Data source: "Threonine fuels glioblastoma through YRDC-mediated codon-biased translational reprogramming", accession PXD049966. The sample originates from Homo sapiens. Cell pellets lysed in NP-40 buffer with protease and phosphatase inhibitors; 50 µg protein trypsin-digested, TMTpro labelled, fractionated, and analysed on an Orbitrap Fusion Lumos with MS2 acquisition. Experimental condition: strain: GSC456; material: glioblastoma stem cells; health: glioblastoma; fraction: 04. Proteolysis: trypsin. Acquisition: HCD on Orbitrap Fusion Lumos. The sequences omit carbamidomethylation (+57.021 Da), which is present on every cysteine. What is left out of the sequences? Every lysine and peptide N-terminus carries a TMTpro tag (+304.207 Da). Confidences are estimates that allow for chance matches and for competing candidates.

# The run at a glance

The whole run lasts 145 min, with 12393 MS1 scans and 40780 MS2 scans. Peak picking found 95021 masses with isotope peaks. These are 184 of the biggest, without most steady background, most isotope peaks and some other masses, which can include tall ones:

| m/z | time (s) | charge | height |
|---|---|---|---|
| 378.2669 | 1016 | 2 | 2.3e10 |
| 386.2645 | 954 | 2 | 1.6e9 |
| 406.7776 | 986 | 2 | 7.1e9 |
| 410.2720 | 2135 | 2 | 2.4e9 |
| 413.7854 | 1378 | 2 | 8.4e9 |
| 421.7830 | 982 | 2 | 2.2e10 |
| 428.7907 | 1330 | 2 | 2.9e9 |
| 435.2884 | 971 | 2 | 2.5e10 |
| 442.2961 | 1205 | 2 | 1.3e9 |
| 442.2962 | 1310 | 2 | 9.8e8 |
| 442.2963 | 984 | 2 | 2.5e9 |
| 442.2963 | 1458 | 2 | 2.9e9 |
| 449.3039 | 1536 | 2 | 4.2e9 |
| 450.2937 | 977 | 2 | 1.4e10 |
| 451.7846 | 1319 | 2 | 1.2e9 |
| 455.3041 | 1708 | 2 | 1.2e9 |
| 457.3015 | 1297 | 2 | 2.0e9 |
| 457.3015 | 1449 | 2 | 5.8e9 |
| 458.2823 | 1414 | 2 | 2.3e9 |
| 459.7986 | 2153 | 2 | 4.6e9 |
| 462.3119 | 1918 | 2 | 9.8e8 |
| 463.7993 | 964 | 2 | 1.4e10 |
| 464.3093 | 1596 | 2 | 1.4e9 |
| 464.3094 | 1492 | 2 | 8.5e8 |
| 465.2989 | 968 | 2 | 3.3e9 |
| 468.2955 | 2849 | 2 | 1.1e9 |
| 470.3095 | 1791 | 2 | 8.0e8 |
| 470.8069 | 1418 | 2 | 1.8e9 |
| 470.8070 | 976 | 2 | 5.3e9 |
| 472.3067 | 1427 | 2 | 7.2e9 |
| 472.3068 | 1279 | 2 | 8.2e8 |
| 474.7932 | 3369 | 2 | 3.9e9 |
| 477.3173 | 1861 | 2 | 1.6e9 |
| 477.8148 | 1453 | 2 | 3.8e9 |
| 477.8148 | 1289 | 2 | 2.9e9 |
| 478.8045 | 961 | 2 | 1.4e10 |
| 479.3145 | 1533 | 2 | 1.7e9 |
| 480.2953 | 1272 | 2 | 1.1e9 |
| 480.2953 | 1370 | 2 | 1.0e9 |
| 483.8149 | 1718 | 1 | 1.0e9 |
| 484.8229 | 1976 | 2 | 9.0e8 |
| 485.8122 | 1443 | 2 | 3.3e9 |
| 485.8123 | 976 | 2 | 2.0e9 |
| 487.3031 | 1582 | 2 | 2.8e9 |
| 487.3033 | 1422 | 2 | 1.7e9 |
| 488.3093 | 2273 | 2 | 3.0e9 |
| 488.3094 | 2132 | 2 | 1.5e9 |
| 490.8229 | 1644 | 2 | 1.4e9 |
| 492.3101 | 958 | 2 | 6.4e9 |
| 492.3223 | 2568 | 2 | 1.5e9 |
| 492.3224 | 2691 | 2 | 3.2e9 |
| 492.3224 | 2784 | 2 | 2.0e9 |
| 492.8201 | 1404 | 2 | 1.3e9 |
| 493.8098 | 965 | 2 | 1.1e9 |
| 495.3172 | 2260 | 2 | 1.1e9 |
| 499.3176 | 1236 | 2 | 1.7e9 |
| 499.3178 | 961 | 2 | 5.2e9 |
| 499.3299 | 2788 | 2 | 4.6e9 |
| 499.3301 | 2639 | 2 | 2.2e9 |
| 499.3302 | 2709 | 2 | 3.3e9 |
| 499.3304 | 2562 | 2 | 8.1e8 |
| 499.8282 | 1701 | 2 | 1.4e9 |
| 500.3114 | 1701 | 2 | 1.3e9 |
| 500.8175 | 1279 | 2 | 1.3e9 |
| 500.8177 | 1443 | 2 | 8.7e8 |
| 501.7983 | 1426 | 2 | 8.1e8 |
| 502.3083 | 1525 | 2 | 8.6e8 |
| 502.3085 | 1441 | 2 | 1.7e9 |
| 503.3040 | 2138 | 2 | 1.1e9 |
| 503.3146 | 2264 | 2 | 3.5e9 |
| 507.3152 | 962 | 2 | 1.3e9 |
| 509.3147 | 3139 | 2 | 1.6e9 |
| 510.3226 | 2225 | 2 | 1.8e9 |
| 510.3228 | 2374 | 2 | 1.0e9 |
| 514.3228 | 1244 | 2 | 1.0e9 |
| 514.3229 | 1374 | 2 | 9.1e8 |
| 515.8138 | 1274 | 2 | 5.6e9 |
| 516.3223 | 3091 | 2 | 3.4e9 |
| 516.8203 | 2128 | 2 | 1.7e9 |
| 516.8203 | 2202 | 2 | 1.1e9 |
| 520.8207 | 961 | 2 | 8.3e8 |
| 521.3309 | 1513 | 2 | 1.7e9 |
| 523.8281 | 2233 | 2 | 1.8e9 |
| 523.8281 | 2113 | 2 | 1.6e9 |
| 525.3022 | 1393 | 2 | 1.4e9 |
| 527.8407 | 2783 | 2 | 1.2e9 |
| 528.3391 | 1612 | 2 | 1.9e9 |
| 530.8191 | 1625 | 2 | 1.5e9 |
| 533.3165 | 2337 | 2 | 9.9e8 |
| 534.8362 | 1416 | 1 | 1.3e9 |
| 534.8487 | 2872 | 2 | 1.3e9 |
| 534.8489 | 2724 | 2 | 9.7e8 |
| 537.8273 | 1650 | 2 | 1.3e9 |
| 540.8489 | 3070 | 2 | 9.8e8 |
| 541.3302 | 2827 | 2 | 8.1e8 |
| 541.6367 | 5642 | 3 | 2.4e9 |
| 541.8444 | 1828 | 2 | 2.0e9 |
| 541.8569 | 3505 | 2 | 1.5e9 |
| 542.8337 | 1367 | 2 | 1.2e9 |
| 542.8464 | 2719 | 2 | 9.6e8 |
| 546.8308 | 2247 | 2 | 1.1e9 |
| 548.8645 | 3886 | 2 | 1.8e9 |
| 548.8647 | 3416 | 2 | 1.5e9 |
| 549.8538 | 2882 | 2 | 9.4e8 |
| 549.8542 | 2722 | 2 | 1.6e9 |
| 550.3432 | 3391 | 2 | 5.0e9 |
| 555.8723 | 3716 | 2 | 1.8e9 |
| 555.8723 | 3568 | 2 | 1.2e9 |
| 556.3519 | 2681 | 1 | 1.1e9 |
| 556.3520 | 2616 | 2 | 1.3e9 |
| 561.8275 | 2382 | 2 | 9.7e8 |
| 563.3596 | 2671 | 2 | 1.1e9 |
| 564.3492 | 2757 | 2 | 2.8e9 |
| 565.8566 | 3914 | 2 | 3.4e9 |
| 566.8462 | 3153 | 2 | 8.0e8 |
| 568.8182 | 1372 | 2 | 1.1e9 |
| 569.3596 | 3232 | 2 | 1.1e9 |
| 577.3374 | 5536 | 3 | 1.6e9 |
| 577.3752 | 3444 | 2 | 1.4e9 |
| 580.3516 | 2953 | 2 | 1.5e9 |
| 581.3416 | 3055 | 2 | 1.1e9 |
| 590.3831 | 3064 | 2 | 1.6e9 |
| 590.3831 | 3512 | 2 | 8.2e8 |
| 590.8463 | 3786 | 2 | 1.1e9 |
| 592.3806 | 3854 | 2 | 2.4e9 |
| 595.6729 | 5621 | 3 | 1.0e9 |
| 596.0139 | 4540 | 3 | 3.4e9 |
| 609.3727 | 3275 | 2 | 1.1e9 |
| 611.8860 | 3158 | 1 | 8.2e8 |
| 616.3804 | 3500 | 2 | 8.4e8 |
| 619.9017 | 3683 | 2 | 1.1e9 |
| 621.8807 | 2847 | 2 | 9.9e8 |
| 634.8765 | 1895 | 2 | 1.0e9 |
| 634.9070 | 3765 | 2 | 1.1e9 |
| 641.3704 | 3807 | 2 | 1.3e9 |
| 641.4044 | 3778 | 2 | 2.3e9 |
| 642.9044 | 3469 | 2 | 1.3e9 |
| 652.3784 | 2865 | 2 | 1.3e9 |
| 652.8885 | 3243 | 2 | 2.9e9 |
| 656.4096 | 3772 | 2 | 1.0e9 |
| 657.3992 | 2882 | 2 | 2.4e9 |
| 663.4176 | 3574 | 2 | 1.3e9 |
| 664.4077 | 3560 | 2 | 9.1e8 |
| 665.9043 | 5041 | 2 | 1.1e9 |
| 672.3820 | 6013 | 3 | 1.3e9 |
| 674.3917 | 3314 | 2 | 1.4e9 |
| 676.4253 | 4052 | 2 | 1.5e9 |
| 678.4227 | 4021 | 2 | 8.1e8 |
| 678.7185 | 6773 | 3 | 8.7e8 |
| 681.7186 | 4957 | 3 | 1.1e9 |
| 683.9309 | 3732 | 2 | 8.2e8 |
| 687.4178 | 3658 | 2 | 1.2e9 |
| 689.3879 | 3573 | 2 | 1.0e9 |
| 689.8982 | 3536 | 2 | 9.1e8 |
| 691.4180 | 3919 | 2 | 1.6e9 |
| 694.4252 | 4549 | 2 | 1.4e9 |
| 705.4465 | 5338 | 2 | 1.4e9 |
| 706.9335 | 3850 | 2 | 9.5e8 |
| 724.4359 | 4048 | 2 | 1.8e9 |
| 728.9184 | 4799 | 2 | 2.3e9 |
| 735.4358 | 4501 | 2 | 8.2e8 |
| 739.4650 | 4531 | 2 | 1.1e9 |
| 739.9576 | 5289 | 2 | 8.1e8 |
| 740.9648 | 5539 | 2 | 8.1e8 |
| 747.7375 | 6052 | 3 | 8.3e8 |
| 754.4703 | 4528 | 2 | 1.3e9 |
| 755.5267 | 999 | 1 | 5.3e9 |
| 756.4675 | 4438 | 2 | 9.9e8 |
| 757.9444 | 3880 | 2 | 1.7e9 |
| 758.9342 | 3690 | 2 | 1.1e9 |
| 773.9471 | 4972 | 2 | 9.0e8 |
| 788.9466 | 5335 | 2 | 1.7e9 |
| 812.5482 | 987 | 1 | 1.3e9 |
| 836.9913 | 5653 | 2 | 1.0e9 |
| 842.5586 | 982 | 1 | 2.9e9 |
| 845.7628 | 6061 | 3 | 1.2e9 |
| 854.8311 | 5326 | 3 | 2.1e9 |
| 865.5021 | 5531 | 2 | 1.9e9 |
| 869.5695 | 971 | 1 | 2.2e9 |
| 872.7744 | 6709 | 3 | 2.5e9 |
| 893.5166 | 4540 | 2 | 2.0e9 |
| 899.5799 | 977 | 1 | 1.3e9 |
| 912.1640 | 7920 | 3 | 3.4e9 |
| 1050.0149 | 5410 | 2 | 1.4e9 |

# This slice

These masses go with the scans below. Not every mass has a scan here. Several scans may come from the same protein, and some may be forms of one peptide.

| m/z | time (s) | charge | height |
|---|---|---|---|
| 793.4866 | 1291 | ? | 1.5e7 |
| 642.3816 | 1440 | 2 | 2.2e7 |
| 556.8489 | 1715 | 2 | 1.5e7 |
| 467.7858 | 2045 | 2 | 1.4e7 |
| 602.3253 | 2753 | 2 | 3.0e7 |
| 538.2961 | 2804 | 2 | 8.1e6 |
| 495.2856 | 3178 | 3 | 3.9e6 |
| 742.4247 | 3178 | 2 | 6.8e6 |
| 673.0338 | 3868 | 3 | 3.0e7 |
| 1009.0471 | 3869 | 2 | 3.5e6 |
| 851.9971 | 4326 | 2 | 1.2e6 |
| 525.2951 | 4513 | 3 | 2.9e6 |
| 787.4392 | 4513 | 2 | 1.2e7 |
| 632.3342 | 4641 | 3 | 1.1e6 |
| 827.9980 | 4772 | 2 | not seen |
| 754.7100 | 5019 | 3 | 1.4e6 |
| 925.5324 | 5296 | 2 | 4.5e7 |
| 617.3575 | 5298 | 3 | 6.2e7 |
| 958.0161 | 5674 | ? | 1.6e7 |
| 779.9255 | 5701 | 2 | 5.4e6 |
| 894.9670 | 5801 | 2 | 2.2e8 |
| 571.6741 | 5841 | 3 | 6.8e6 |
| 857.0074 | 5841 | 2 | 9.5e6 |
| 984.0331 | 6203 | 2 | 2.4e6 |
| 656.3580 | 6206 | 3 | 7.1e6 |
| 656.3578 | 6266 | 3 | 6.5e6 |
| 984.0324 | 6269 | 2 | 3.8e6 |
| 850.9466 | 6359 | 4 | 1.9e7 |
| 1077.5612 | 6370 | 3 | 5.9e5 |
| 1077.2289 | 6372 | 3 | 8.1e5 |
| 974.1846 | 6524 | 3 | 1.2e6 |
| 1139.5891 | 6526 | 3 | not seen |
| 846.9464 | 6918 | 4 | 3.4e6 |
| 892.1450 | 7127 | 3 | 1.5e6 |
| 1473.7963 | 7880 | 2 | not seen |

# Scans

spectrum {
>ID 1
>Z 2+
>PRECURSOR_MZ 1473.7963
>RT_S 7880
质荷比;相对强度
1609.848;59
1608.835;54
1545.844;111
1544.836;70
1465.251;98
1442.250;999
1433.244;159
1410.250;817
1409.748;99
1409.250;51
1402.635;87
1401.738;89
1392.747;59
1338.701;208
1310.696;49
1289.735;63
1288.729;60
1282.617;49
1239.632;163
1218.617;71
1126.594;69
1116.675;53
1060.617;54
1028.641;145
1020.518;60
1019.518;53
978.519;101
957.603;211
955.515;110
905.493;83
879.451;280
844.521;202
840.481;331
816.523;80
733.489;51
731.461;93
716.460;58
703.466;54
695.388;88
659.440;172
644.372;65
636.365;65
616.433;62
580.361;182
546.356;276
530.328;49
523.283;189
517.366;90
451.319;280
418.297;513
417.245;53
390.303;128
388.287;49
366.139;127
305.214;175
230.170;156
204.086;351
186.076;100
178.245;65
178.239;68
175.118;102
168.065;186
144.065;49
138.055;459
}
Identified fragments:
451.32 → y1
580.36 → y2
840.48 → y4
418.30 → b1
517.37 → b2
616.43 → b3
731.46 → b4
1060.62 → b7
1288.73 → b9
390.30 → a1
703.47 → a4
305.21 → intact tag
1289.74 → b9 isotope
Proposed peptides:
1) LVVDLTDIDPDVAYSSVPYEK (0.90)
Protein: Leukotriene A-4 hydrolase (LTA4H, P09960)

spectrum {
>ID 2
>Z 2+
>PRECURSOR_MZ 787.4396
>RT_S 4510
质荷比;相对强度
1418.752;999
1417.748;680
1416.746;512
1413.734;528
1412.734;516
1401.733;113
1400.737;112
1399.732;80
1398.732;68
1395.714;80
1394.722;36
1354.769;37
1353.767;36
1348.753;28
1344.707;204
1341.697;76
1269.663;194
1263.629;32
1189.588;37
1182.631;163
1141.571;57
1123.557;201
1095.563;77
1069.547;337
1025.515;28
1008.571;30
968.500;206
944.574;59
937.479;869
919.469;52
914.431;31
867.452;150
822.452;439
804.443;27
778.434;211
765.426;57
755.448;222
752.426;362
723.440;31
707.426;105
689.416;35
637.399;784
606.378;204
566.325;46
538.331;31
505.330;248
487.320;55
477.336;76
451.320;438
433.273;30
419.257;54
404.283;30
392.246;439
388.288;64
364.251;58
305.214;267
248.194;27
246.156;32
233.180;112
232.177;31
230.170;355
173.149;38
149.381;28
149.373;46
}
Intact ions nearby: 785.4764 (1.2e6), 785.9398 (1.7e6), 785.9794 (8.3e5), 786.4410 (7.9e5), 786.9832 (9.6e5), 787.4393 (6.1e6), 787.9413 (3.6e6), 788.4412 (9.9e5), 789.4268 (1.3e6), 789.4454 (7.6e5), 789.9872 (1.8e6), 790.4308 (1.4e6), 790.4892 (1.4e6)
Identified fragments:
451.32 → y1
637.40 → y2
752.43 → y3
867.45 → y4
968.50 → y5
1069.55 → y6
1182.63 → y7
392.25 → b1
505.33 → b2
606.38 → b3
707.43 → b4
822.45 → b5
937.48 → b6
1123.56 → b7
487.32 → b2-H2O
689.42 → b4-H2O
804.44 → b5-H2O
919.47 → b6-H2O
364.25 → a1
477.34 → a2
1095.56 → a7
778.43 → precursor-H2O++
305.21 → intact tag
Proposed peptides:
1) SITTDDWK (0.99)
Protein: Leukotriene A-4 hydrolase (LTA4H, P09960)

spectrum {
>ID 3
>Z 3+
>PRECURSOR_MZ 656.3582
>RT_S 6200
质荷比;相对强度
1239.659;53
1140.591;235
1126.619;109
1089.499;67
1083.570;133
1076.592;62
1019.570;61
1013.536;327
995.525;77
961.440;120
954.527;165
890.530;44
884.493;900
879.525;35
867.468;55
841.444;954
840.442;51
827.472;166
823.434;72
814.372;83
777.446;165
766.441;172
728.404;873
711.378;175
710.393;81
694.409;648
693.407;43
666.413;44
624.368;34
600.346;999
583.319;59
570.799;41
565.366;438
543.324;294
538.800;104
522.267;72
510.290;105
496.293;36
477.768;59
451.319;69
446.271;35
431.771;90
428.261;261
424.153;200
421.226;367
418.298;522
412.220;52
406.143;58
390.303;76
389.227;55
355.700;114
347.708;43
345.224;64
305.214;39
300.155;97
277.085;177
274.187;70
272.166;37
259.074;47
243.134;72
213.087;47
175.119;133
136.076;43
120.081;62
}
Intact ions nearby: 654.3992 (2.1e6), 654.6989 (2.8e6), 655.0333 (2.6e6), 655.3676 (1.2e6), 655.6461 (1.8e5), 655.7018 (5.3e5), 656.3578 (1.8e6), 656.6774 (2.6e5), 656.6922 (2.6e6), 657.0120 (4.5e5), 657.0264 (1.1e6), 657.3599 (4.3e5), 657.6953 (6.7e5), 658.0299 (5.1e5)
Identified fragments:
175.12 → y1
274.19 → y2
345.22 → y3
446.27 → y4
543.32 → y5
272.17 → y5++
600.35 → y6
728.40 → y7
827.47 → y8
884.49 → y9
1013.54 → y10
1126.62 → y11
418.30 → b1
565.37 → b2
694.41 → b3
841.44 → b4
954.53 → b5
1083.57 → b6
1140.59 → b7
1239.66 → b8
428.26 → y4-H2O
583.32 → y6-NH3
710.39 → y7-H2O
711.38 → y7-NH3
355.70 → y7-H2O++
867.47 → y9-NH3
995.53 → y10-H2O
777.45 → b4-CH4SO
823.43 → b4-H2O
890.53 → b5-CH4SO
1019.57 → b6-CH4SO
1076.59 → b7-CH4SO
390.30 → a1
666.41 → a3
243.13 → int. LE
259.07 → int. EM[+15.9949]-H2O
277.09 → int. EM[+15.9949]
300.16 → int. LEG
406.14 → int. FEM[+15.9949]-H2O
424.15 → int. FEM[+15.9949]
120.08 → imm(F)
305.21 → intact tag
Proposed peptides:
1) IFEM[+15.9949]LEGVQGPTAVR (0.99)
Protein: Cancer/testis antigen family 45 member A1 (CT45A1, Q5HYN5) (or a close relative)

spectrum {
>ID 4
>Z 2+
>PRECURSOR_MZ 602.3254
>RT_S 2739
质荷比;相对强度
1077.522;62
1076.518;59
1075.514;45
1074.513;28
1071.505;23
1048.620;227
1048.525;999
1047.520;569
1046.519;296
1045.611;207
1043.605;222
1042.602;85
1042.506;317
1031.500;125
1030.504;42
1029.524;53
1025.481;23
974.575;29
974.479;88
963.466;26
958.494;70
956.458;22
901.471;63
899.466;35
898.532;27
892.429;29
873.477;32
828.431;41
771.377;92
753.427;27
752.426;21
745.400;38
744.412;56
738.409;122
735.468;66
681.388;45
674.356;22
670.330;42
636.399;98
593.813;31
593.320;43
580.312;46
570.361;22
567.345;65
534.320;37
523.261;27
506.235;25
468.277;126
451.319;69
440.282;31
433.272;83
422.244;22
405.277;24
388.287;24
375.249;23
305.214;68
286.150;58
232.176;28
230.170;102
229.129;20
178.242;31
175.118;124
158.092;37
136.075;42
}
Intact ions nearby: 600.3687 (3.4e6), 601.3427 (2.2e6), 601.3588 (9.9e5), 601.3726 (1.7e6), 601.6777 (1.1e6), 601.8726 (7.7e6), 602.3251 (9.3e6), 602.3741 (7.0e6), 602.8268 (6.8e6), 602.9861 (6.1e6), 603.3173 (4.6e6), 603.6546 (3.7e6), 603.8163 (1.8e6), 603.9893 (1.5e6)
Identified fragments:
175.12 → y1
523.26 → y5
670.33 → y6
771.38 → y7
433.27 → b1
534.32 → b2
681.39 → b3
738.41 → b4
901.47 → b5
958.49 → b6
1029.52 → b7
158.09 → y1-NH3
229.13 → y2-NH3
286.15 → y3-NH3
506.24 → y5-NH3
405.28 → a1
873.48 → a5
593.32 → precursor-H2O++
593.81 → precursor-NH3++
136.08 → imm(Y)
305.21 → intact tag
Proposed peptides:
1) QTFGYGAR (0.99)
Protein: Activator of 90 kDa heat shock protein ATPase homolog 1 (AHSA1, O95433)

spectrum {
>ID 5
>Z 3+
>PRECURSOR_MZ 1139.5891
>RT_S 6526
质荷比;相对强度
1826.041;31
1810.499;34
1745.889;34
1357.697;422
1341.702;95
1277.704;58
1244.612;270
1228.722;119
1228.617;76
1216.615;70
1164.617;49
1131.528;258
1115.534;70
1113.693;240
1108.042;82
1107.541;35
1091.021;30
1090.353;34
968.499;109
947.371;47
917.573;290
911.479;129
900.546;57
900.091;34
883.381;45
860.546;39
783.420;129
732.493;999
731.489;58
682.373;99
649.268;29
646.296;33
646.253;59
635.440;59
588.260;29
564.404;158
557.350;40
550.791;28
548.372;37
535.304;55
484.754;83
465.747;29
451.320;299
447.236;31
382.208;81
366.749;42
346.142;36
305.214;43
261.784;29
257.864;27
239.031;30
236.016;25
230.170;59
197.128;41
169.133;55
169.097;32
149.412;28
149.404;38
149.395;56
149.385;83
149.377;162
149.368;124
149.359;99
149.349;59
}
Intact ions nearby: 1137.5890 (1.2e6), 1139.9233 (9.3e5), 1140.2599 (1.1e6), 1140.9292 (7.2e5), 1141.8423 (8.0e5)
Identified fragments:
451.32 → y1
564.40 → y2
635.44 → y3
732.49 → y4
366.75 → y4++
860.55 → y5
917.57 → y6
1113.69 → y8
557.35 → y8++
1228.72 → y9
535.30 → b2
682.37 → b3
783.42 → b4
911.48 → b5
968.50 → b6
1131.53 → b7
1244.61 → b8
1357.70 → b9
900.55 → y6-NH3
1216.62 → y20-NH3++
169.10 → int. PA
169.13 → int. PV-CO
197.13 → int. PV
346.14 → int. PTM[+15.9949]
382.21 → int. PVGQ
646.25 → int. PTM[+15.9949]NGE
305.21 → intact tag
Proposed peptides:
1) TEFTQGM[+31.9898]ILPTM[+15.9949]NGESVDPVGQPALK (0.90)
Protein: Activator of 90 kDa heat shock protein ATPase homolog 1 (AHSA1, O95433)

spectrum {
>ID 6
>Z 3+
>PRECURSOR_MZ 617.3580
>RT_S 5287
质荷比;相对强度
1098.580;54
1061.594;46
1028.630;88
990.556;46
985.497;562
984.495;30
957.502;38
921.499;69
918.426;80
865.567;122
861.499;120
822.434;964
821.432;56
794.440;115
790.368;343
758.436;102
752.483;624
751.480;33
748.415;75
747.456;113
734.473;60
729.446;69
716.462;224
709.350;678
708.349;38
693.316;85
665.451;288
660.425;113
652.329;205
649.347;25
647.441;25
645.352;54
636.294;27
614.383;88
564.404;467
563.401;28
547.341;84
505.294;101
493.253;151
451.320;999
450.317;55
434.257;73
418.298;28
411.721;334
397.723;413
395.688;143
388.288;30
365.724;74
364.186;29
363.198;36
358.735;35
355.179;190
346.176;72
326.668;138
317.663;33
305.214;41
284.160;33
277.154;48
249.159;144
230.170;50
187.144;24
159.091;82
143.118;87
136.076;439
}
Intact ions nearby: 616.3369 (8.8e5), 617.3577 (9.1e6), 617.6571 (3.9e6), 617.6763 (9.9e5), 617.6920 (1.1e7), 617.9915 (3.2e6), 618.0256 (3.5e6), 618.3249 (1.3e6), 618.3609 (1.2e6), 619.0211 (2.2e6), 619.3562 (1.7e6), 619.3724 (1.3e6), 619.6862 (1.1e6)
Identified fragments:
451.32 → y1
564.40 → y2
665.45 → y3
752.48 → y4
865.57 → y5
1028.63 → y6
434.26 → b1
505.29 → b2
652.33 → b3
709.35 → b4
822.43 → b5
985.50 → b6
1098.58 → b7
647.44 → y3-H2O
734.47 → y4-H2O
645.35 → b4-CH4SO
758.44 → b5-CH4SO
921.50 → b6-CH4SO
794.44 → a5
957.50 → a6
249.16 → int. IY-CO
277.15 → int. IY
346.18 → int. YIS-H2O
364.19 → int. YIS
136.08 → imm(Y)
305.21 → intact tag
Proposed peptides:
1) EAM[+15.9949]GIYISTLK (0.99)
Protein: Activator of 90 kDa heat shock protein ATPase homolog 1 (AHSA1, O95433)

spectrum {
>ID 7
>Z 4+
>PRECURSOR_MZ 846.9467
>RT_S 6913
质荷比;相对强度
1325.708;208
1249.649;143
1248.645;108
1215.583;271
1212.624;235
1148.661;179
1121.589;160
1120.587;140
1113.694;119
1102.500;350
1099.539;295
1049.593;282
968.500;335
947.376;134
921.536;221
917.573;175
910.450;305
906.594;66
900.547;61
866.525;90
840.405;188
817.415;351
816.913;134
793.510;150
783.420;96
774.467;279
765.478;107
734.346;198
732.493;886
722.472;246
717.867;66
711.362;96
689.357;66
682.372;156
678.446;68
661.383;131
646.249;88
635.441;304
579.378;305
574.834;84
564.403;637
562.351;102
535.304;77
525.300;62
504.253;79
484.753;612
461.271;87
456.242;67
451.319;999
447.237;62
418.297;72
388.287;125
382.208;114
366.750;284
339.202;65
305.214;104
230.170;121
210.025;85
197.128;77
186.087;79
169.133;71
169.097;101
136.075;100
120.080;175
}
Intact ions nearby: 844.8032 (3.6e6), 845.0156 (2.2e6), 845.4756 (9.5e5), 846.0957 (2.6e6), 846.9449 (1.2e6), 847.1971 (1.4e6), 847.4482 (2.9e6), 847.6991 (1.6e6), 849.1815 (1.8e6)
Relative to scan 5, this peptide measures about 31.99 Da lighter. The peaks in common include that scan's b6, y1, y2, y3, y4, y4++, y6 and y8. Shifted by that mass: that scan's b7 to 1099.54, b8 to 1212.62, b9 to 1325.71.
Identified fragments:
451.32 → y1
564.40 → y2
635.44 → y3
732.49 → y4
366.75 → y4++
917.57 → y6
1113.69 → y8
535.30 → b2
682.37 → b3
783.42 → b4
968.50 → b6
1099.54 → b7
1212.62 → b8
1325.71 → b9
900.55 → y6-NH3
169.10 → int. PA
169.13 → int. PV-CO
186.09 → int. QG
197.13 → int. PV
382.21 → int. PVGQ
646.25 → int. PTM[+15.9949]NGE
120.08 → imm(F)
305.21 → intact tag
Proposed peptides:
1) TEFTQGMILPTM[+15.9949]NGESVDPVGQPALK (0.99)
Protein: Activator of 90 kDa heat shock protein ATPase homolog 1 (AHSA1, O95433)

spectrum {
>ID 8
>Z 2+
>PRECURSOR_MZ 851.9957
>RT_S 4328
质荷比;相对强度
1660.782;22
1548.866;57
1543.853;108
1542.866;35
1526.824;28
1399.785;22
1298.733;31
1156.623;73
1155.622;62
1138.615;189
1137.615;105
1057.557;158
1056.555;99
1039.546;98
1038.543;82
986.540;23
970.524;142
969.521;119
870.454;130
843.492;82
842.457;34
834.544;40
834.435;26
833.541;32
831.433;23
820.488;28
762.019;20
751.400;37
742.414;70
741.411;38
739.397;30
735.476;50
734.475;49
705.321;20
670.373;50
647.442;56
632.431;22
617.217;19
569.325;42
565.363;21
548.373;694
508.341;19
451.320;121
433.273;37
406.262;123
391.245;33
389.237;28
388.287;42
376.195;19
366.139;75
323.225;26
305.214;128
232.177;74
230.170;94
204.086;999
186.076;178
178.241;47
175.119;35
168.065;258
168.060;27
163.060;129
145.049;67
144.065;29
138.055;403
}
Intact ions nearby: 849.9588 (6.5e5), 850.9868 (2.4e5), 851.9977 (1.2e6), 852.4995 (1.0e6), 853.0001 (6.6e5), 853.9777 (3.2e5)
Identified fragments:
451.32 → y1
548.37 → y2
647.44 → y3
734.48 → y4
833.54 → y5
406.26 → b1
569.33 → b2
670.37 → b3
741.41 → b4
870.45 → b5
969.52 → b6
1056.56 → b7
1155.62 → b8
1038.54 → b7-H2O
1137.62 → b8-H2O
842.46 → a5
843.49 → precursor-NH3++
305.21 → intact tag
970.52 → b6 isotope
1039.55 → b7-H2O isotope
1156.62 → b8 isotope
Proposed peptides:
1) TYTAEVSVPK (0.99)
Protein: Leukotriene A-4 hydrolase (LTA4H, P09960)

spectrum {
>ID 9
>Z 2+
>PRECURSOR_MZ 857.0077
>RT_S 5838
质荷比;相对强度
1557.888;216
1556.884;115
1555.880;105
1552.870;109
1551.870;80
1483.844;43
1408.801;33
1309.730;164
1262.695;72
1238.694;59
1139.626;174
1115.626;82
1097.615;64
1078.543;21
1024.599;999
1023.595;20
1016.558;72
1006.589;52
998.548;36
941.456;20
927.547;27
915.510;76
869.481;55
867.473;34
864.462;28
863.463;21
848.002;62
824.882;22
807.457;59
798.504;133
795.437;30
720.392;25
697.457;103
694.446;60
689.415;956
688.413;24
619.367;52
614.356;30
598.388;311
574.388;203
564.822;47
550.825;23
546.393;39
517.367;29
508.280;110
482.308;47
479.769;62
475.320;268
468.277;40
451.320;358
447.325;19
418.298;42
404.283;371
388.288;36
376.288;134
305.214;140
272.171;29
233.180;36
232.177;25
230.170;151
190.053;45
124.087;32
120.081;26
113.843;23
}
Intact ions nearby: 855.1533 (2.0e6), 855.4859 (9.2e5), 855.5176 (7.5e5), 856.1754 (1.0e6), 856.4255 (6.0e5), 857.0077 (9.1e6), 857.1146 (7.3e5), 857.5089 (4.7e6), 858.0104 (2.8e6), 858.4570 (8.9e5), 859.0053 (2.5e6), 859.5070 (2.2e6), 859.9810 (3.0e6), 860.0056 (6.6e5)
Identified fragments:
451.32 → y1
598.39 → y2
697.46 → y3
798.50 → y4
927.55 → y5
1024.60 → y6
1139.63 → y7
1238.69 → y8
1309.73 → y9
404.28 → b1
475.32 → b2
574.39 → b3
689.42 → b4
915.51 → b6
1016.56 → b7
1115.63 → b8
1262.70 → b9
1006.59 → y6-H2O
998.55 → b7-H2O
1097.62 → b8-H2O
376.29 → a1
447.33 → a2
546.39 → a3
848.00 → precursor-H2O++
120.08 → imm(F)
305.21 → intact tag
Proposed peptides:
1) VAVDPETVFK (0.99)
Protein: Cancer/testis antigen family 45 member A1 (CT45A1, Q5HYN5) (or a close relative)

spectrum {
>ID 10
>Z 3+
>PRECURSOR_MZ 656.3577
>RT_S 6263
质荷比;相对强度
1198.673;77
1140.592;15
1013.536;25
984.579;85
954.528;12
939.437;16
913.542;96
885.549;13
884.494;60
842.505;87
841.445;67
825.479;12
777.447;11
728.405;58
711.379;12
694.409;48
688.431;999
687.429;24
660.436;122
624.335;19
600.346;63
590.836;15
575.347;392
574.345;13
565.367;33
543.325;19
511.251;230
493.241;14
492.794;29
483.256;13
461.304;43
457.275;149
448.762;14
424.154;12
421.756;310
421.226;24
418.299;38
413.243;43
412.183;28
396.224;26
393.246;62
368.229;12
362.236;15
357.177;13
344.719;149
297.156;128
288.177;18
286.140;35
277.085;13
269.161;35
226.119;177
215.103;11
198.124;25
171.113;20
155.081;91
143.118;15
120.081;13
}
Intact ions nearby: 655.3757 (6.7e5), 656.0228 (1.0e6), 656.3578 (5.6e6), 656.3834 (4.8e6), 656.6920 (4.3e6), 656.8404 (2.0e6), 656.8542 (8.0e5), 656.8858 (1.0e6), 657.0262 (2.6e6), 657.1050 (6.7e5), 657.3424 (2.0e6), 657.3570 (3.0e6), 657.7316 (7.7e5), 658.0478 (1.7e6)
The same precursor as scan 3. Recurring here: scan 3's b4, b5, b7, y5, y6, y7, y9 and y10.
Identified fragments:
543.33 → y5
600.35 → y6
728.41 → y7
884.49 → y9
1013.54 → y10
418.30 → b1
565.37 → b2
694.41 → b3
841.45 → b4
954.53 → b5
1140.59 → b7
711.38 → y7-NH3
777.45 → b4-CH4SO
120.08 → imm(F)
Proposed peptides:
1) IFEM[+15.9949]LEGVQGPTAVR (0.90)
Protein: Cancer/testis antigen family 45 member A1 (CT45A1, Q5HYN5) (or a close relative)

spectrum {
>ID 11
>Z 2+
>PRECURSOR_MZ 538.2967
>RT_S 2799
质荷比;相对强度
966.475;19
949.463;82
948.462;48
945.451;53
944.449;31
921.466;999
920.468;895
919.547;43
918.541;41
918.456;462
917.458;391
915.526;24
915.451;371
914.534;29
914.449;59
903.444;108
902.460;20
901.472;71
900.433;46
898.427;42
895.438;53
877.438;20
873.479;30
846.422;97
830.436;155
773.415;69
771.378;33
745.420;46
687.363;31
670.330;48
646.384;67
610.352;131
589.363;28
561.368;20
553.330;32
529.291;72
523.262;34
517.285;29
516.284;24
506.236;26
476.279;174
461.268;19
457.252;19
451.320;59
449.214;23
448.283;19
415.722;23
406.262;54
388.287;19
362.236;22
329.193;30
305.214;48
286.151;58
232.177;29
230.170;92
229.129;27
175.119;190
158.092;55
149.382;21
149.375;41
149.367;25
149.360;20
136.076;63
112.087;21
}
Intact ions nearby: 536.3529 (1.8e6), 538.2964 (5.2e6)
Compared with scan 4, the neutral mass is about 128.06 Da lighter. The peaks in common include scan 4's y1, y5 and y6. Moved by the same mass: that scan's b2 to 406.26 (b1 here), b3 to 553.33 (b2 here), b4 to 610.35 (b3 here), b5 to 773.42 (b4 here), b6 to 830.44 (b5 here).
Identified fragments:
175.12 → y1
523.26 → y5
670.33 → y6
406.26 → b1
553.33 → b2
610.35 → b3
773.42 → b4
830.44 → b5
901.47 → b6
158.09 → y1-NH3
229.13 → y2-NH3
286.15 → y3-NH3
449.21 → y4-NH3
506.24 → y5-NH3
745.42 → a4
873.48 → a6
529.29 → precursor-H2O++
112.09 → imm(R-NH3)
136.08 → imm(Y)
305.21 → intact tag
Proposed peptides:
1) TFGYGAR (0.99)
Protein: Activator of 90 kDa heat shock protein ATPase homolog 1 (AHSA1, O95433)

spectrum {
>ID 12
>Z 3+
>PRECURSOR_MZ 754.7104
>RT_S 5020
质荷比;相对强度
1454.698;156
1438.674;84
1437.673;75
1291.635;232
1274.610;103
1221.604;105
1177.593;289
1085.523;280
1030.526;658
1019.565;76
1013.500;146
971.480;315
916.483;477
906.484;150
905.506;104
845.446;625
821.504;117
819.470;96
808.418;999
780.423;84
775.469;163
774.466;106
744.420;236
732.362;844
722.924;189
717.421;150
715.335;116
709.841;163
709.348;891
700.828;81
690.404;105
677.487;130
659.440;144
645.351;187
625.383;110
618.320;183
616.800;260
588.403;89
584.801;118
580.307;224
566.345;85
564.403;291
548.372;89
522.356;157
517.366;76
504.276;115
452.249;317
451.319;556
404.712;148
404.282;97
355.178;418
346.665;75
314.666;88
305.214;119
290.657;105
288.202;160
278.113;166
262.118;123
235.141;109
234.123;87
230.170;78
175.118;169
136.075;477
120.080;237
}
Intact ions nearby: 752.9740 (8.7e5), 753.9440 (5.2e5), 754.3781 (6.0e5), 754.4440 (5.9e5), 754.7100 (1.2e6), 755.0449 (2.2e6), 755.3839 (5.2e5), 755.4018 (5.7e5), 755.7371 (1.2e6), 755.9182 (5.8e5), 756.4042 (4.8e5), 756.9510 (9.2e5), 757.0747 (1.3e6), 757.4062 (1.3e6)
Identified fragments:
175.12 → y1
288.20 → y2
504.28 → y4
618.32 → y5
732.36 → y6
845.45 → y7
916.48 → y8
1030.53 → y9
1177.59 → y10
1291.64 → y11
1454.70 → y12
452.25 → b1
580.31 → b2
709.35 → b3
808.42 → b4
971.48 → b5
1085.52 → b6
715.34 → y6-NH3
1013.50 → y9-NH3
1274.61 → y11-NH3
1437.67 → y12-NH3
645.35 → b3-CH4SO
744.42 → b4-CH4SO
780.42 → a4
234.12 → int. NF-CO
262.12 → int. NF
278.11 → int. YN
120.08 → imm(F)
136.08 → imm(Y)
305.21 → intact tag
1438.67 → y12-NH3 isotope
Proposed peptides:
1) M[+15.9949]QEVYNFNAINNSEIR (0.99)
Protein: Leukotriene A-4 hydrolase (LTA4H, P09960)

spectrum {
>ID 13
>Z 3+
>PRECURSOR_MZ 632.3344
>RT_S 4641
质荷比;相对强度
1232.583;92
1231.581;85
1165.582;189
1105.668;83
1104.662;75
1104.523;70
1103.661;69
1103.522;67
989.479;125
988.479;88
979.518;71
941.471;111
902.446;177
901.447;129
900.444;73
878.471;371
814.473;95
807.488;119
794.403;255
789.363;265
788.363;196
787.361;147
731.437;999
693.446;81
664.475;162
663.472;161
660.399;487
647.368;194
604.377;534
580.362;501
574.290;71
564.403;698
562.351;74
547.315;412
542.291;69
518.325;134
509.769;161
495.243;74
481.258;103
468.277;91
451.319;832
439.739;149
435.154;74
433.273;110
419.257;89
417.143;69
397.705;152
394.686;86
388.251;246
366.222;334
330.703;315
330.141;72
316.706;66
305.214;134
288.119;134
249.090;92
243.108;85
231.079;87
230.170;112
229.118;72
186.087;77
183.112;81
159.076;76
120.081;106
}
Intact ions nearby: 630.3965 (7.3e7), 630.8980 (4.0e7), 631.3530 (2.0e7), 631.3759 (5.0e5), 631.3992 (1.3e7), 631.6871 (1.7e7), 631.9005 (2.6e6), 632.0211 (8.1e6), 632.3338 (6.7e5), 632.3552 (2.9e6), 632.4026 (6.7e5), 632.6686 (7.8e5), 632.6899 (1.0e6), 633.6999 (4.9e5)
Identified fragments:
451.32 → y1
580.36 → y2
693.45 → y3
807.49 → y4
419.26 → b1
518.33 → b2
647.37 → b3
794.40 → b4
941.47 → b5
562.35 → y2-H2O
542.29 → y6-H2O++
120.08 → imm(F)
305.21 → intact tag
Proposed peptides:
1) NVEM[+15.9949]FM[+15.9949]NIEK (0.99)
Protein: SWI/SNF complex subunit SMARCC1 (SMARCC1, Q92922)

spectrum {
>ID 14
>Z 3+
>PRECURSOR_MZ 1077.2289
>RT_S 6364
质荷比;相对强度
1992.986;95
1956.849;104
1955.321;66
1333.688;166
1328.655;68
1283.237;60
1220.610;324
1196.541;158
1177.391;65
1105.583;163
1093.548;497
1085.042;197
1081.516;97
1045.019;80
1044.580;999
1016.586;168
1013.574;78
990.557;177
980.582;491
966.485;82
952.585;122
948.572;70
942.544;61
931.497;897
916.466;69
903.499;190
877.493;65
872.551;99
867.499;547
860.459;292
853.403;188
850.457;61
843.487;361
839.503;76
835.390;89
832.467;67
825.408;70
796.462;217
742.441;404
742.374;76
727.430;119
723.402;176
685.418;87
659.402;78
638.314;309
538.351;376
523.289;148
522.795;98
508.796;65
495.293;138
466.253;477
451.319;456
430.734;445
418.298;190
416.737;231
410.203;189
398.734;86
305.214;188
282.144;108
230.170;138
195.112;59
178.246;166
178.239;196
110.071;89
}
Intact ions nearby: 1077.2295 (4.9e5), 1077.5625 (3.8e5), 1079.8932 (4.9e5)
Identified fragments:
451.32 → y1
538.35 → y2
685.42 → y3
742.44 → y4
843.49 → y5
990.56 → y6
1105.58 → y7
1220.61 → y8
1333.69 → y9
1045.02 → y16++
1093.55 → y17++
418.30 → b1
723.40 → b4
860.46 → b5
430.73 → b5++
931.50 → b6
466.25 → b6++
1044.58 → b7
522.80 → b7++
1085.04 → y17-NH3++
659.40 → b4-CH4SO
796.46 → b5-CH4SO
867.50 → b6-CH4SO
980.58 → b7-CH4SO
832.47 → a5
903.50 → a6
1016.59 → a7
195.11 → int. PP
282.14 → int. PPS
410.20 → int. PPSQ
523.29 → int. PPSQL
638.31 → int. PPSQLD
110.07 → imm(H)
305.21 → intact tag
Proposed peptides:
1) LM[+15.9949]TGHAIPPSQLDSQIDDFTGFSK (0.99)
Protein: Cancer/testis antigen family 45 member A1 (CT45A1, Q5HYN5) (or a close relative)

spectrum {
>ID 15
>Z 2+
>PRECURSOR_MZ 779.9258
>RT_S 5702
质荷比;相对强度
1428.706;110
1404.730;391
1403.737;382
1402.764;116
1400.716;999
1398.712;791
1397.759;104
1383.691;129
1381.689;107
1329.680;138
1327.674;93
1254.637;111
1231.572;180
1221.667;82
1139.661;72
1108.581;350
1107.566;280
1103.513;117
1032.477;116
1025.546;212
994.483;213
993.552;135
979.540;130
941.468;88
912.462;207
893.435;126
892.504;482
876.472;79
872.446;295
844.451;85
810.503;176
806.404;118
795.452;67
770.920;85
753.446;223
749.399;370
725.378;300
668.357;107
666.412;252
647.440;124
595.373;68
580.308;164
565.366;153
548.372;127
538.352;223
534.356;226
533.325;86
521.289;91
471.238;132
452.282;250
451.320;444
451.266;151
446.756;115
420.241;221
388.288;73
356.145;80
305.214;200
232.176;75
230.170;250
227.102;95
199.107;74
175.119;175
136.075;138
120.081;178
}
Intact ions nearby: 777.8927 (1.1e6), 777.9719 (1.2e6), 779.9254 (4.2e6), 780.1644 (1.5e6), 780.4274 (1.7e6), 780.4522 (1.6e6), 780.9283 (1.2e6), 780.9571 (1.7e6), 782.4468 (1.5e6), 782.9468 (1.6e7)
Identified fragments:
175.12 → y1
451.27 → y3
580.31 → y4
806.40 → y6
893.44 → y7
994.48 → y8
1107.57 → y9
452.28 → b1
565.37 → b2
666.41 → b3
753.45 → b4
979.54 → b6
1108.58 → b7
1221.67 → b8
770.92 → precursor-H2O++
356.15 → int. PEE
120.08 → imm(F)
136.08 → imm(Y)
305.21 → intact tag
Proposed peptides:
1) FLTSPEELYR (0.99)
Protein: Activator of 90 kDa heat shock protein ATPase homolog 1 (AHSA1, O95433)

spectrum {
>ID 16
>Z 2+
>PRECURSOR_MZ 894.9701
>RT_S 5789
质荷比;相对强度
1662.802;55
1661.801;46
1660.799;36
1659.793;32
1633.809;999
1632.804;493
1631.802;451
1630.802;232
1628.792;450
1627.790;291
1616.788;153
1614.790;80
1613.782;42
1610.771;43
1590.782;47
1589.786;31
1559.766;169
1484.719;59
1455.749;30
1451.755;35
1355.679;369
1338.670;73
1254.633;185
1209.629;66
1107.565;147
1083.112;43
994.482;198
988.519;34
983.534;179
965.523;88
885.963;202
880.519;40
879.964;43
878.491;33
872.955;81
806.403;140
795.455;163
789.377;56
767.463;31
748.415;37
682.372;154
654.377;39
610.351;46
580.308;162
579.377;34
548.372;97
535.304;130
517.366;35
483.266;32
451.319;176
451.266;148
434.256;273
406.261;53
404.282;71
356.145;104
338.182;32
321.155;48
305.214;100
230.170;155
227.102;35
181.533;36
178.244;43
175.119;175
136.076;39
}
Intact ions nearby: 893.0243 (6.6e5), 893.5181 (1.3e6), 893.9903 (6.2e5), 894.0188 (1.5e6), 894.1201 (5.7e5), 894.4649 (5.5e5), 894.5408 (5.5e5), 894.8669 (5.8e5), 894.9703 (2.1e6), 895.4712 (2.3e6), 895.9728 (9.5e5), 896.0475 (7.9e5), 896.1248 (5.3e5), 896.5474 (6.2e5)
Relative to scan 15, the neutral mass is about 230.09 Da heavier. Recurring here: scan 15's y1, y3, y4, y6, y8 and y9. Moved by the same mass: scan 15's b1 to 682.37 (b3 here), b2 to 795.46 (b4 here), b4 to 983.53 (b6 here), b6 to 1209.63 (b8 here), b7 to 1338.67 (b9 here).
Identified fragments:
175.12 → y1
338.18 → y2
451.27 → y3
580.31 → y4
806.40 → y6
994.48 → y8
1107.57 → y9
1254.63 → y10
1355.68 → y11
434.26 → b1
535.30 → b2
682.37 → b3
795.46 → b4
983.53 → b6
1209.63 → b8
1338.67 → b9
1451.76 → b10
321.16 → y2-NH3
789.38 → y6-NH3
878.49 → b5-H2O
965.52 → b6-H2O
406.26 → a1
654.38 → a3
767.46 → a4
885.96 → precursor-H2O++
356.15 → int. PEE
136.08 → imm(Y)
305.21 → intact tag
Proposed peptides:
1) ETFLTSPEELYR (0.99)
Protein: Activator of 90 kDa heat shock protein ATPase homolog 1 (AHSA1, O95433)

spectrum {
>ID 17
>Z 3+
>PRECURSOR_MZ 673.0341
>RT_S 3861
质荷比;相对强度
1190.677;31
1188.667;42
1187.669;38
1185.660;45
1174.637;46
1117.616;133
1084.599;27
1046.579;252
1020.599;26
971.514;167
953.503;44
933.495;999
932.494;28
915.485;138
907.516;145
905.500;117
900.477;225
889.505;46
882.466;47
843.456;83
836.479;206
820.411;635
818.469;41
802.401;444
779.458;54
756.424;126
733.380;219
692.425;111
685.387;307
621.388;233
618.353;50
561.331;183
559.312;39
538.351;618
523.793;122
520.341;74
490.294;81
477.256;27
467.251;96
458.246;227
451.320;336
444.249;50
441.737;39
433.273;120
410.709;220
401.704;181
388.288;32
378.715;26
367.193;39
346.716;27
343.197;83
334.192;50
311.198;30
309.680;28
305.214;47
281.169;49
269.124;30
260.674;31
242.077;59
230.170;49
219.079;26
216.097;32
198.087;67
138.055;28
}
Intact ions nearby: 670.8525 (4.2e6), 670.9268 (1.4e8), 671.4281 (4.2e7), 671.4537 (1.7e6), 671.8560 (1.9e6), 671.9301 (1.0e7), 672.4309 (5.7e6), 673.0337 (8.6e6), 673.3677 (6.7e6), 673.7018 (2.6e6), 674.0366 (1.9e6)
Identified fragments:
451.32 → y1
538.35 → y2
685.39 → y3
343.20 → y3++
756.42 → y4
378.72 → y4++
843.46 → y5
900.48 → y6
971.51 → y7
1084.60 → y8
433.27 → b1
490.29 → b2
561.33 → b3
618.35 → b4
733.38 → b5
820.41 → b6
933.50 → b7
1046.58 → b8
1117.62 → b9
1174.64 → b10
520.34 → y2-H2O
260.67 → y2-H2O++
621.39 → y3-CH4SO
311.20 → y3-CH4SO++
334.19 → y3-H2O++
692.43 → y4-CH4SO
346.72 → y4-CH4SO++
779.46 → y5-CH4SO
836.48 → y6-CH4SO
882.47 → y6-H2O
441.74 → y6-H2O++
907.52 → y7-CH4SO
953.50 → y7-H2O
477.26 → y7-H2O++
1020.60 → y8-CH4SO
802.40 → b6-H2O
915.49 → b7-H2O
905.50 → a7
198.09 → int. AGS-H2O
216.10 → int. AGS
219.08 → int. AM[+15.9949]
305.21 → intact tag
Proposed peptides:
1) QGAGDSLIAGSAM[+15.9949]SK (0.99)
Protein: Cancer/testis antigen family 45 member A1 (CT45A1, Q5HYN5) (or a close relative)

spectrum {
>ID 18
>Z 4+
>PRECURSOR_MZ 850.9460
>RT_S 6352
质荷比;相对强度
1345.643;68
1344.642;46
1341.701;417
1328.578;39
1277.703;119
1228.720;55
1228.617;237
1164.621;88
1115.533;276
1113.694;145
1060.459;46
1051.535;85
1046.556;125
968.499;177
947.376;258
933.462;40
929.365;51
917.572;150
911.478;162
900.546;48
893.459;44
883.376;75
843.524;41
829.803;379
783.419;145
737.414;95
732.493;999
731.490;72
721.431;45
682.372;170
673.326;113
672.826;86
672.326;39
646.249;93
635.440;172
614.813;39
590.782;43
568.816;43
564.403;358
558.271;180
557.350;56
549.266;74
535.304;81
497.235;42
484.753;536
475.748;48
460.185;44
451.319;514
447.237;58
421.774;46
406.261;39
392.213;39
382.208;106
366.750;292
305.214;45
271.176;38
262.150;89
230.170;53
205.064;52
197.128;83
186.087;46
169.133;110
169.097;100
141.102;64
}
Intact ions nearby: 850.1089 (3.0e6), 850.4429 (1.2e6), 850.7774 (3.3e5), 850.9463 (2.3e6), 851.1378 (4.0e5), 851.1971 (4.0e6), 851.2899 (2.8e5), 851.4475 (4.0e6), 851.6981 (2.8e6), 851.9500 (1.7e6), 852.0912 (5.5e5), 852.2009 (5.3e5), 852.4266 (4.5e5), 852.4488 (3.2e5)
Relative to scan 7, this peptide measures about 16.00 Da heavier. Recurring here: scan 7's b6, y1, y2, y3, y4, y4++, y6 and y8. Moved by the same mass: scan 7's b7 to 1115.53, b8 to 1228.62, b9 to 1341.70.
Identified fragments:
451.32 → y1
564.40 → y2
635.44 → y3
732.49 → y4
366.75 → y4++
917.57 → y6
1113.69 → y8
557.35 → y8++
1228.72 → y9
406.26 → b1
535.30 → b2
682.37 → b3
783.42 → b4
911.48 → b5
968.50 → b6
1115.53 → b7
1228.62 → b8
1341.70 → b9
843.52 → y5-NH3
900.55 → y6-NH3
893.46 → b5-H2O
1051.54 → b7-CH4SO
1164.62 → b8-CH4SO
1277.70 → b9-CH4SO
141.10 → int. PA-CO
169.10 → int. PA
169.13 → int. PV-CO
186.09 → int. QG
197.13 → int. PV
205.06 → int. GM[+15.9949]
382.21 → int. PVGQ
460.19 → int. PTM[+15.9949]N
646.25 → int. PTM[+15.9949]NGE
305.21 → intact tag
Proposed peptides:
1) TEFTQGM[+15.9949]ILPTM[+15.9949]NGESVDPVGQPALK (0.99)
Protein: Activator of 90 kDa heat shock protein ATPase homolog 1 (AHSA1, O95433)

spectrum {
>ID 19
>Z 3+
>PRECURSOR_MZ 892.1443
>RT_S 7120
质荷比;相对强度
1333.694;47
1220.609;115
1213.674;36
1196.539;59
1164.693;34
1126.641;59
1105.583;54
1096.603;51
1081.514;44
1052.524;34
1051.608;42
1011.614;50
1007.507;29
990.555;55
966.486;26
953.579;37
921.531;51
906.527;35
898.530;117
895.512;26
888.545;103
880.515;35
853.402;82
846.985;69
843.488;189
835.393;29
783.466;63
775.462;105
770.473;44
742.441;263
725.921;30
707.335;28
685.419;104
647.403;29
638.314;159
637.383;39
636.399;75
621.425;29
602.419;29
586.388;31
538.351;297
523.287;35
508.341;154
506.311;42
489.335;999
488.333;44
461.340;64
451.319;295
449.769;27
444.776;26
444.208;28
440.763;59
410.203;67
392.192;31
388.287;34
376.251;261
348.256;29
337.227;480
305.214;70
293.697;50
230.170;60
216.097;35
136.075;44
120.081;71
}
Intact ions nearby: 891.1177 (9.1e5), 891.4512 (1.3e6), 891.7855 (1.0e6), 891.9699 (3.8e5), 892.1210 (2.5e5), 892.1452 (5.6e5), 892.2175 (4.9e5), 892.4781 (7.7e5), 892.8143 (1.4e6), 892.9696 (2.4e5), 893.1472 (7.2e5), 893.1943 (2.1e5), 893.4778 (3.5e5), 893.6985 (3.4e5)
Relative to scan 14, the neutral mass is about 555.25 Da lighter. Shared peaks include that scan's y2, y3, y4, y5, y6, y7, y8 and y9. Shifted by that mass: that scan's b6 to 376.25 (b1 here), b7 to 489.34 (b2 here).
Identified fragments:
451.32 → y1
538.35 → y2
685.42 → y3
742.44 → y4
843.49 → y5
990.56 → y6
1105.58 → y7
1220.61 → y8
1333.69 → y9
376.25 → b1
489.34 → b2
586.39 → b3
770.47 → b5
898.53 → b6
1011.61 → b7
1126.64 → b8
1213.67 → b9
880.52 → b6-H2O
348.26 → a1
461.34 → a2
216.10 → int. SQ
410.20 → int. PPSQ
444.21 → int. SQLD
523.29 → int. PPSQL
638.31 → int. PPSQLD
120.08 → imm(F)
305.21 → intact tag
Proposed peptides:
1) AIPPSQLDSQIDDFTGFSK (0.99)
Protein: Cancer/testis antigen family 45 member A1 (CT45A1, Q5HYN5) (or a close relative)

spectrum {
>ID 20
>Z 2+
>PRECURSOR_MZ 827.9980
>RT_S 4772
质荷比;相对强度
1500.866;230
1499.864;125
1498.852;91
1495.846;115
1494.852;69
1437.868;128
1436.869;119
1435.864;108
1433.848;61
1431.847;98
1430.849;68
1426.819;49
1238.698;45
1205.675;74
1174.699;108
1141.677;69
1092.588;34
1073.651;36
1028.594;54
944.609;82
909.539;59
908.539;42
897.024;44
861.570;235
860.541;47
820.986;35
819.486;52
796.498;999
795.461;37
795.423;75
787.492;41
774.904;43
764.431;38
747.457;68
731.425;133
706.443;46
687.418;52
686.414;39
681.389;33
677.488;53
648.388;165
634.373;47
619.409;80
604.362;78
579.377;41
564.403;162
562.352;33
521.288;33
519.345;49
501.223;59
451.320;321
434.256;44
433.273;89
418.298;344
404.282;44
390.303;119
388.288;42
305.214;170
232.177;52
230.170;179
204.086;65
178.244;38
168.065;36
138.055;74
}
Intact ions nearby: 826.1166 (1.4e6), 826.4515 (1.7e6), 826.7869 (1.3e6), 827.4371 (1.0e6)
Identified fragments:
451.32 → y1
579.38 → y2
908.54 → y5
434.26 → b1
521.29 → b2
634.37 → b3
747.46 → b4
860.54 → b5
562.35 → y2-NH3
819.49 → precursor-NH3++
305.21 → intact tag
Proposed peptides:
1) ESLLLSEQK (0.90)
Protein: CD320 antigen (CD320, Q9NPF0)

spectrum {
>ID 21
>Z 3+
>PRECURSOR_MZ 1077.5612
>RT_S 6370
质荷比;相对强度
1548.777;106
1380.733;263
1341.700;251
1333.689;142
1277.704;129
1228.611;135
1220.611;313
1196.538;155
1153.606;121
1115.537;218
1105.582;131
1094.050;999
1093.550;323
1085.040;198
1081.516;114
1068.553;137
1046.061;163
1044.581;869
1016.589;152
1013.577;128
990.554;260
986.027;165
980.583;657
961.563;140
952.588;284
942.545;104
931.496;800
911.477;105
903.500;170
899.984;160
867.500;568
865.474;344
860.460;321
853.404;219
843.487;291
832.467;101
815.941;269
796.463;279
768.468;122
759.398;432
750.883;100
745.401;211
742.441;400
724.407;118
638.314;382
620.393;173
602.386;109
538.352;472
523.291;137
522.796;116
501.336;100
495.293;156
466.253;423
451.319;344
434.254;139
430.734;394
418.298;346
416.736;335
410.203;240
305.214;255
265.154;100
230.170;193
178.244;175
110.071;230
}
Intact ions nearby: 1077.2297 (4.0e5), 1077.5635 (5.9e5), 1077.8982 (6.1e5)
Identified fragments:
451.32 → y1
538.35 → y2
742.44 → y4
843.49 → y5
990.55 → y6
1105.58 → y7
1220.61 → y8
1333.69 → y9
1548.78 → y11
1093.55 → y17++
418.30 → b1
860.46 → b5
430.73 → b5++
931.50 → b6
466.25 → b6++
1044.58 → b7
522.80 → b7++
1085.04 → y17-NH3++
501.34 → b2-CH4SO
602.39 → b3-CH4SO
796.46 → b5-CH4SO
867.50 → b6-CH4SO
980.58 → b7-CH4SO
832.47 → a5
903.50 → a6
1016.59 → a7
410.20 → int. PPSQ
638.31 → int. PPSQLD
110.07 → imm(H)
305.21 → intact tag
1094.05 → y17++ isotope
Proposed peptides:
1) LM[+15.9949]TGHAIPPSQLDSQIDDFTGFSK via the M+1 peak (0.99)
Protein: Cancer/testis antigen family 45 member A1 (CT45A1, Q5HYN5) (or a close relative)

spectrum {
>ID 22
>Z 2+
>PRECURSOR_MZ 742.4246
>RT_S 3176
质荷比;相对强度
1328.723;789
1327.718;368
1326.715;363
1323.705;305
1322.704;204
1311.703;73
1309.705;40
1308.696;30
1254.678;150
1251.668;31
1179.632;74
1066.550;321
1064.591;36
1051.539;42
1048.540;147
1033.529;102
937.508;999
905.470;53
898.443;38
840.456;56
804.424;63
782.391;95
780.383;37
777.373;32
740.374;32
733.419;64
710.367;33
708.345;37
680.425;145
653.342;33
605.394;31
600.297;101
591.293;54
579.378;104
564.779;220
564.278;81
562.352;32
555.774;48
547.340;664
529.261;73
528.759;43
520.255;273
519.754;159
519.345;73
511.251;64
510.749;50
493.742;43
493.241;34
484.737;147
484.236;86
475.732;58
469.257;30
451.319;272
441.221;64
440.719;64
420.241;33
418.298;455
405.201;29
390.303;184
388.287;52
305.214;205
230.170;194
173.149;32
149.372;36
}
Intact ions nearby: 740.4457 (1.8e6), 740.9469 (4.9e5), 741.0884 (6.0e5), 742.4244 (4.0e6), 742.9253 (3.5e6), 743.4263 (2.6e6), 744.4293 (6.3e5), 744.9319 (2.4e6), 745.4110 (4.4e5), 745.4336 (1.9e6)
Identified fragments:
451.32 → y1
579.38 → y2
680.43 → y3
840.46 → y4
937.51 → y5
469.26 → y5++
1066.55 → y6
418.30 → b1
547.34 → b2
804.42 → b4
905.47 → b5
1033.53 → b6
562.35 → y2-NH3
1048.54 → y6-H2O
390.30 → a1
519.35 → a2
733.42 → precursor-H2O++
305.21 → intact tag
Proposed peptides:
1) IEPCTQK (0.99)
Protein: CD320 antigen (CD320, Q9NPF0)

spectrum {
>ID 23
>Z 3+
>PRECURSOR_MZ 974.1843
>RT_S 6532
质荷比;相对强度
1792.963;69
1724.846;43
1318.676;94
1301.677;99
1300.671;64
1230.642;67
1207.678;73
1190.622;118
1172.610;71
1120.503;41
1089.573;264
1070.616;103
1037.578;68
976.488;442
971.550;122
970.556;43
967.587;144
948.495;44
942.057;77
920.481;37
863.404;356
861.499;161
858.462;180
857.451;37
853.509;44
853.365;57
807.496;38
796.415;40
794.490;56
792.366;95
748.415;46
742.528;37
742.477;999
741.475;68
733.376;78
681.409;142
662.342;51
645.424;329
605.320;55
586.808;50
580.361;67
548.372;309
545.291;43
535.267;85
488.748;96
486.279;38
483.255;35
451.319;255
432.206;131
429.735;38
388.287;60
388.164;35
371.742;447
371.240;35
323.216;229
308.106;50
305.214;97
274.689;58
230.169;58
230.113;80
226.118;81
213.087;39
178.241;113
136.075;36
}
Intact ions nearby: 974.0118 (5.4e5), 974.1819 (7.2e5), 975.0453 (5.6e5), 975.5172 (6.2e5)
Identified fragments:
451.32 → y1
548.37 → y2
274.69 → y2++
645.42 → y3
323.22 → y3++
742.48 → y4
371.74 → y4++
967.59 → y6
535.27 → b2
792.37 → b4
863.40 → b5
976.49 → b6
1089.57 → b7
1190.62 → b8
1318.68 → b9
1724.85 → b12
853.51 → y5-NH3
857.45 → y12-NH3++
1172.61 → b8-H2O
1300.67 → b9-H2O
948.50 → a6
226.12 → int. PQ
230.11 → int. TQ
308.11 → int. FC
388.16 → int. CVQ
305.21 → intact tag
1301.68 → b9-H2O isotope
Proposed peptides:
1) DDQEAILTQFCVQTPQPPPK (0.99)
Protein: SH3 domain-binding protein 4 (SH3BP4, Q9P0V3)

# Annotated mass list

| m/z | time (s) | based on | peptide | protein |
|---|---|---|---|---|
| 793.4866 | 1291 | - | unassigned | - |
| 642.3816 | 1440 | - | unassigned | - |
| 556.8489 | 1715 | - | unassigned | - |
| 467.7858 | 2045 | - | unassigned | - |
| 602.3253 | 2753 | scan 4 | QTFGYGAR | AHSA1 |
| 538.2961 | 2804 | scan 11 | TFGYGAR | AHSA1 |
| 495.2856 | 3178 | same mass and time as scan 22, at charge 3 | IEPCTQK | CD320 |
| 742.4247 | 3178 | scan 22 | IEPCTQK | CD320 |
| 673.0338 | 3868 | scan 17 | QGAGDSLIAGSAM[+15.9949]SK | CT45A1 (or a close relative) |
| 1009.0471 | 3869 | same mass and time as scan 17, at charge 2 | QGAGDSLIAGSAM[+15.9949]SK | CT45A1 (or a close relative) |
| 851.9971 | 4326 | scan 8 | TYTAEVSVPK | LTA4H |
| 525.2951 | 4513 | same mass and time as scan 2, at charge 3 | SITTDDWK | LTA4H |
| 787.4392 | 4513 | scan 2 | SITTDDWK | LTA4H |
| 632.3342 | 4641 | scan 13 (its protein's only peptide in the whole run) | NVEM[+15.9949]FM[+15.9949]NIEK | SMARCC1 (rests on one peptide) |
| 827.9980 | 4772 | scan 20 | ESLLLSEQK | CD320 |
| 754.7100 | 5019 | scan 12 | M[+15.9949]QEVYNFNAINNSEIR | LTA4H |
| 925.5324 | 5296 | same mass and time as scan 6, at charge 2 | EAM[+15.9949]GIYISTLK | AHSA1 |
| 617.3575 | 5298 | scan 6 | EAM[+15.9949]GIYISTLK | AHSA1 |
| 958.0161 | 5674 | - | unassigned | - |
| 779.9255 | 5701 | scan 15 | FLTSPEELYR | AHSA1 |
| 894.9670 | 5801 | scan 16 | ETFLTSPEELYR | AHSA1 |
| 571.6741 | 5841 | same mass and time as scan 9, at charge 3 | VAVDPETVFK | CT45A1 (or a close relative) |
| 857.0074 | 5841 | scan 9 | VAVDPETVFK | CT45A1 (or a close relative) |
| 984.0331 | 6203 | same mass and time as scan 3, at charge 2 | IFEM[+15.9949]LEGVQGPTAVR | CT45A1 (or a close relative) |
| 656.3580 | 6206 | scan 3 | IFEM[+15.9949]LEGVQGPTAVR | CT45A1 (or a close relative) |
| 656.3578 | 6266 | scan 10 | IFEM[+15.9949]LEGVQGPTAVR | CT45A1 (or a close relative) |
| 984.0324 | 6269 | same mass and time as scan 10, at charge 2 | IFEM[+15.9949]LEGVQGPTAVR | CT45A1 (or a close relative) |
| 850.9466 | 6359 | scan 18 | TEFTQGM[+15.9949]ILPTM[+15.9949]NGESVDPVGQPALK | AHSA1 |
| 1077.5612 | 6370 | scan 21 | LM[+15.9949]TGHAIPPSQLDSQIDDFTGFSK via the M+1 peak | CT45A1 (or a close relative) |
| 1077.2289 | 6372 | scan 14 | LM[+15.9949]TGHAIPPSQLDSQIDDFTGFSK | CT45A1 (or a close relative) |
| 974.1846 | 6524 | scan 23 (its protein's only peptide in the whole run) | DDQEAILTQFCVQTPQPPPK | SH3BP4 (rests on one peptide) |
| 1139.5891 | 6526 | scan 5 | TEFTQGM[+31.9898]ILPTM[+15.9949]NGESVDPVGQPALK | AHSA1 |
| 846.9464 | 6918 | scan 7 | TEFTQGMILPTM[+15.9949]NGESVDPVGQPALK | AHSA1 |
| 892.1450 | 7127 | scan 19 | AIPPSQLDSQIDDFTGFSK | CT45A1 (or a close relative) |
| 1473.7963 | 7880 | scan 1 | LVVDLTDIDPDVAYSSVPYEK | LTA4H |

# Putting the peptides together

- Scans 1, 2, 8 and 12: 4 peptides of Leukotriene A-4 hydrolase (LTA4H, P09960). These scans cover residues 156-165, 366-386, 419-426 and 521-536 of its 611 residues.
- Scans 3, 9, 10, 14, 17, 19 and 21: 5 peptides of Cancer/testis antigen family 45 member A1 (CT45A1, Q5HYN5). These scans cover residues 8-17, 40-54, 58-81 and 144-158 of its 189 residues. Each could also come from a close relative.
- Scans 4, 5, 6, 7, 11, 15, 16 and 18: 6 peptides of Activator of 90 kDa heat shock protein ATPase homolog 1 (AHSA1, O95433). These scans cover residues 146-182, 213-224 and 329-336 of its 338 residues.
- Scans 20 and 22: 2 peptides of CD320 antigen (CD320, Q9NPF0). These scans cover residues 91-97 and 270-278 of its 282 residues.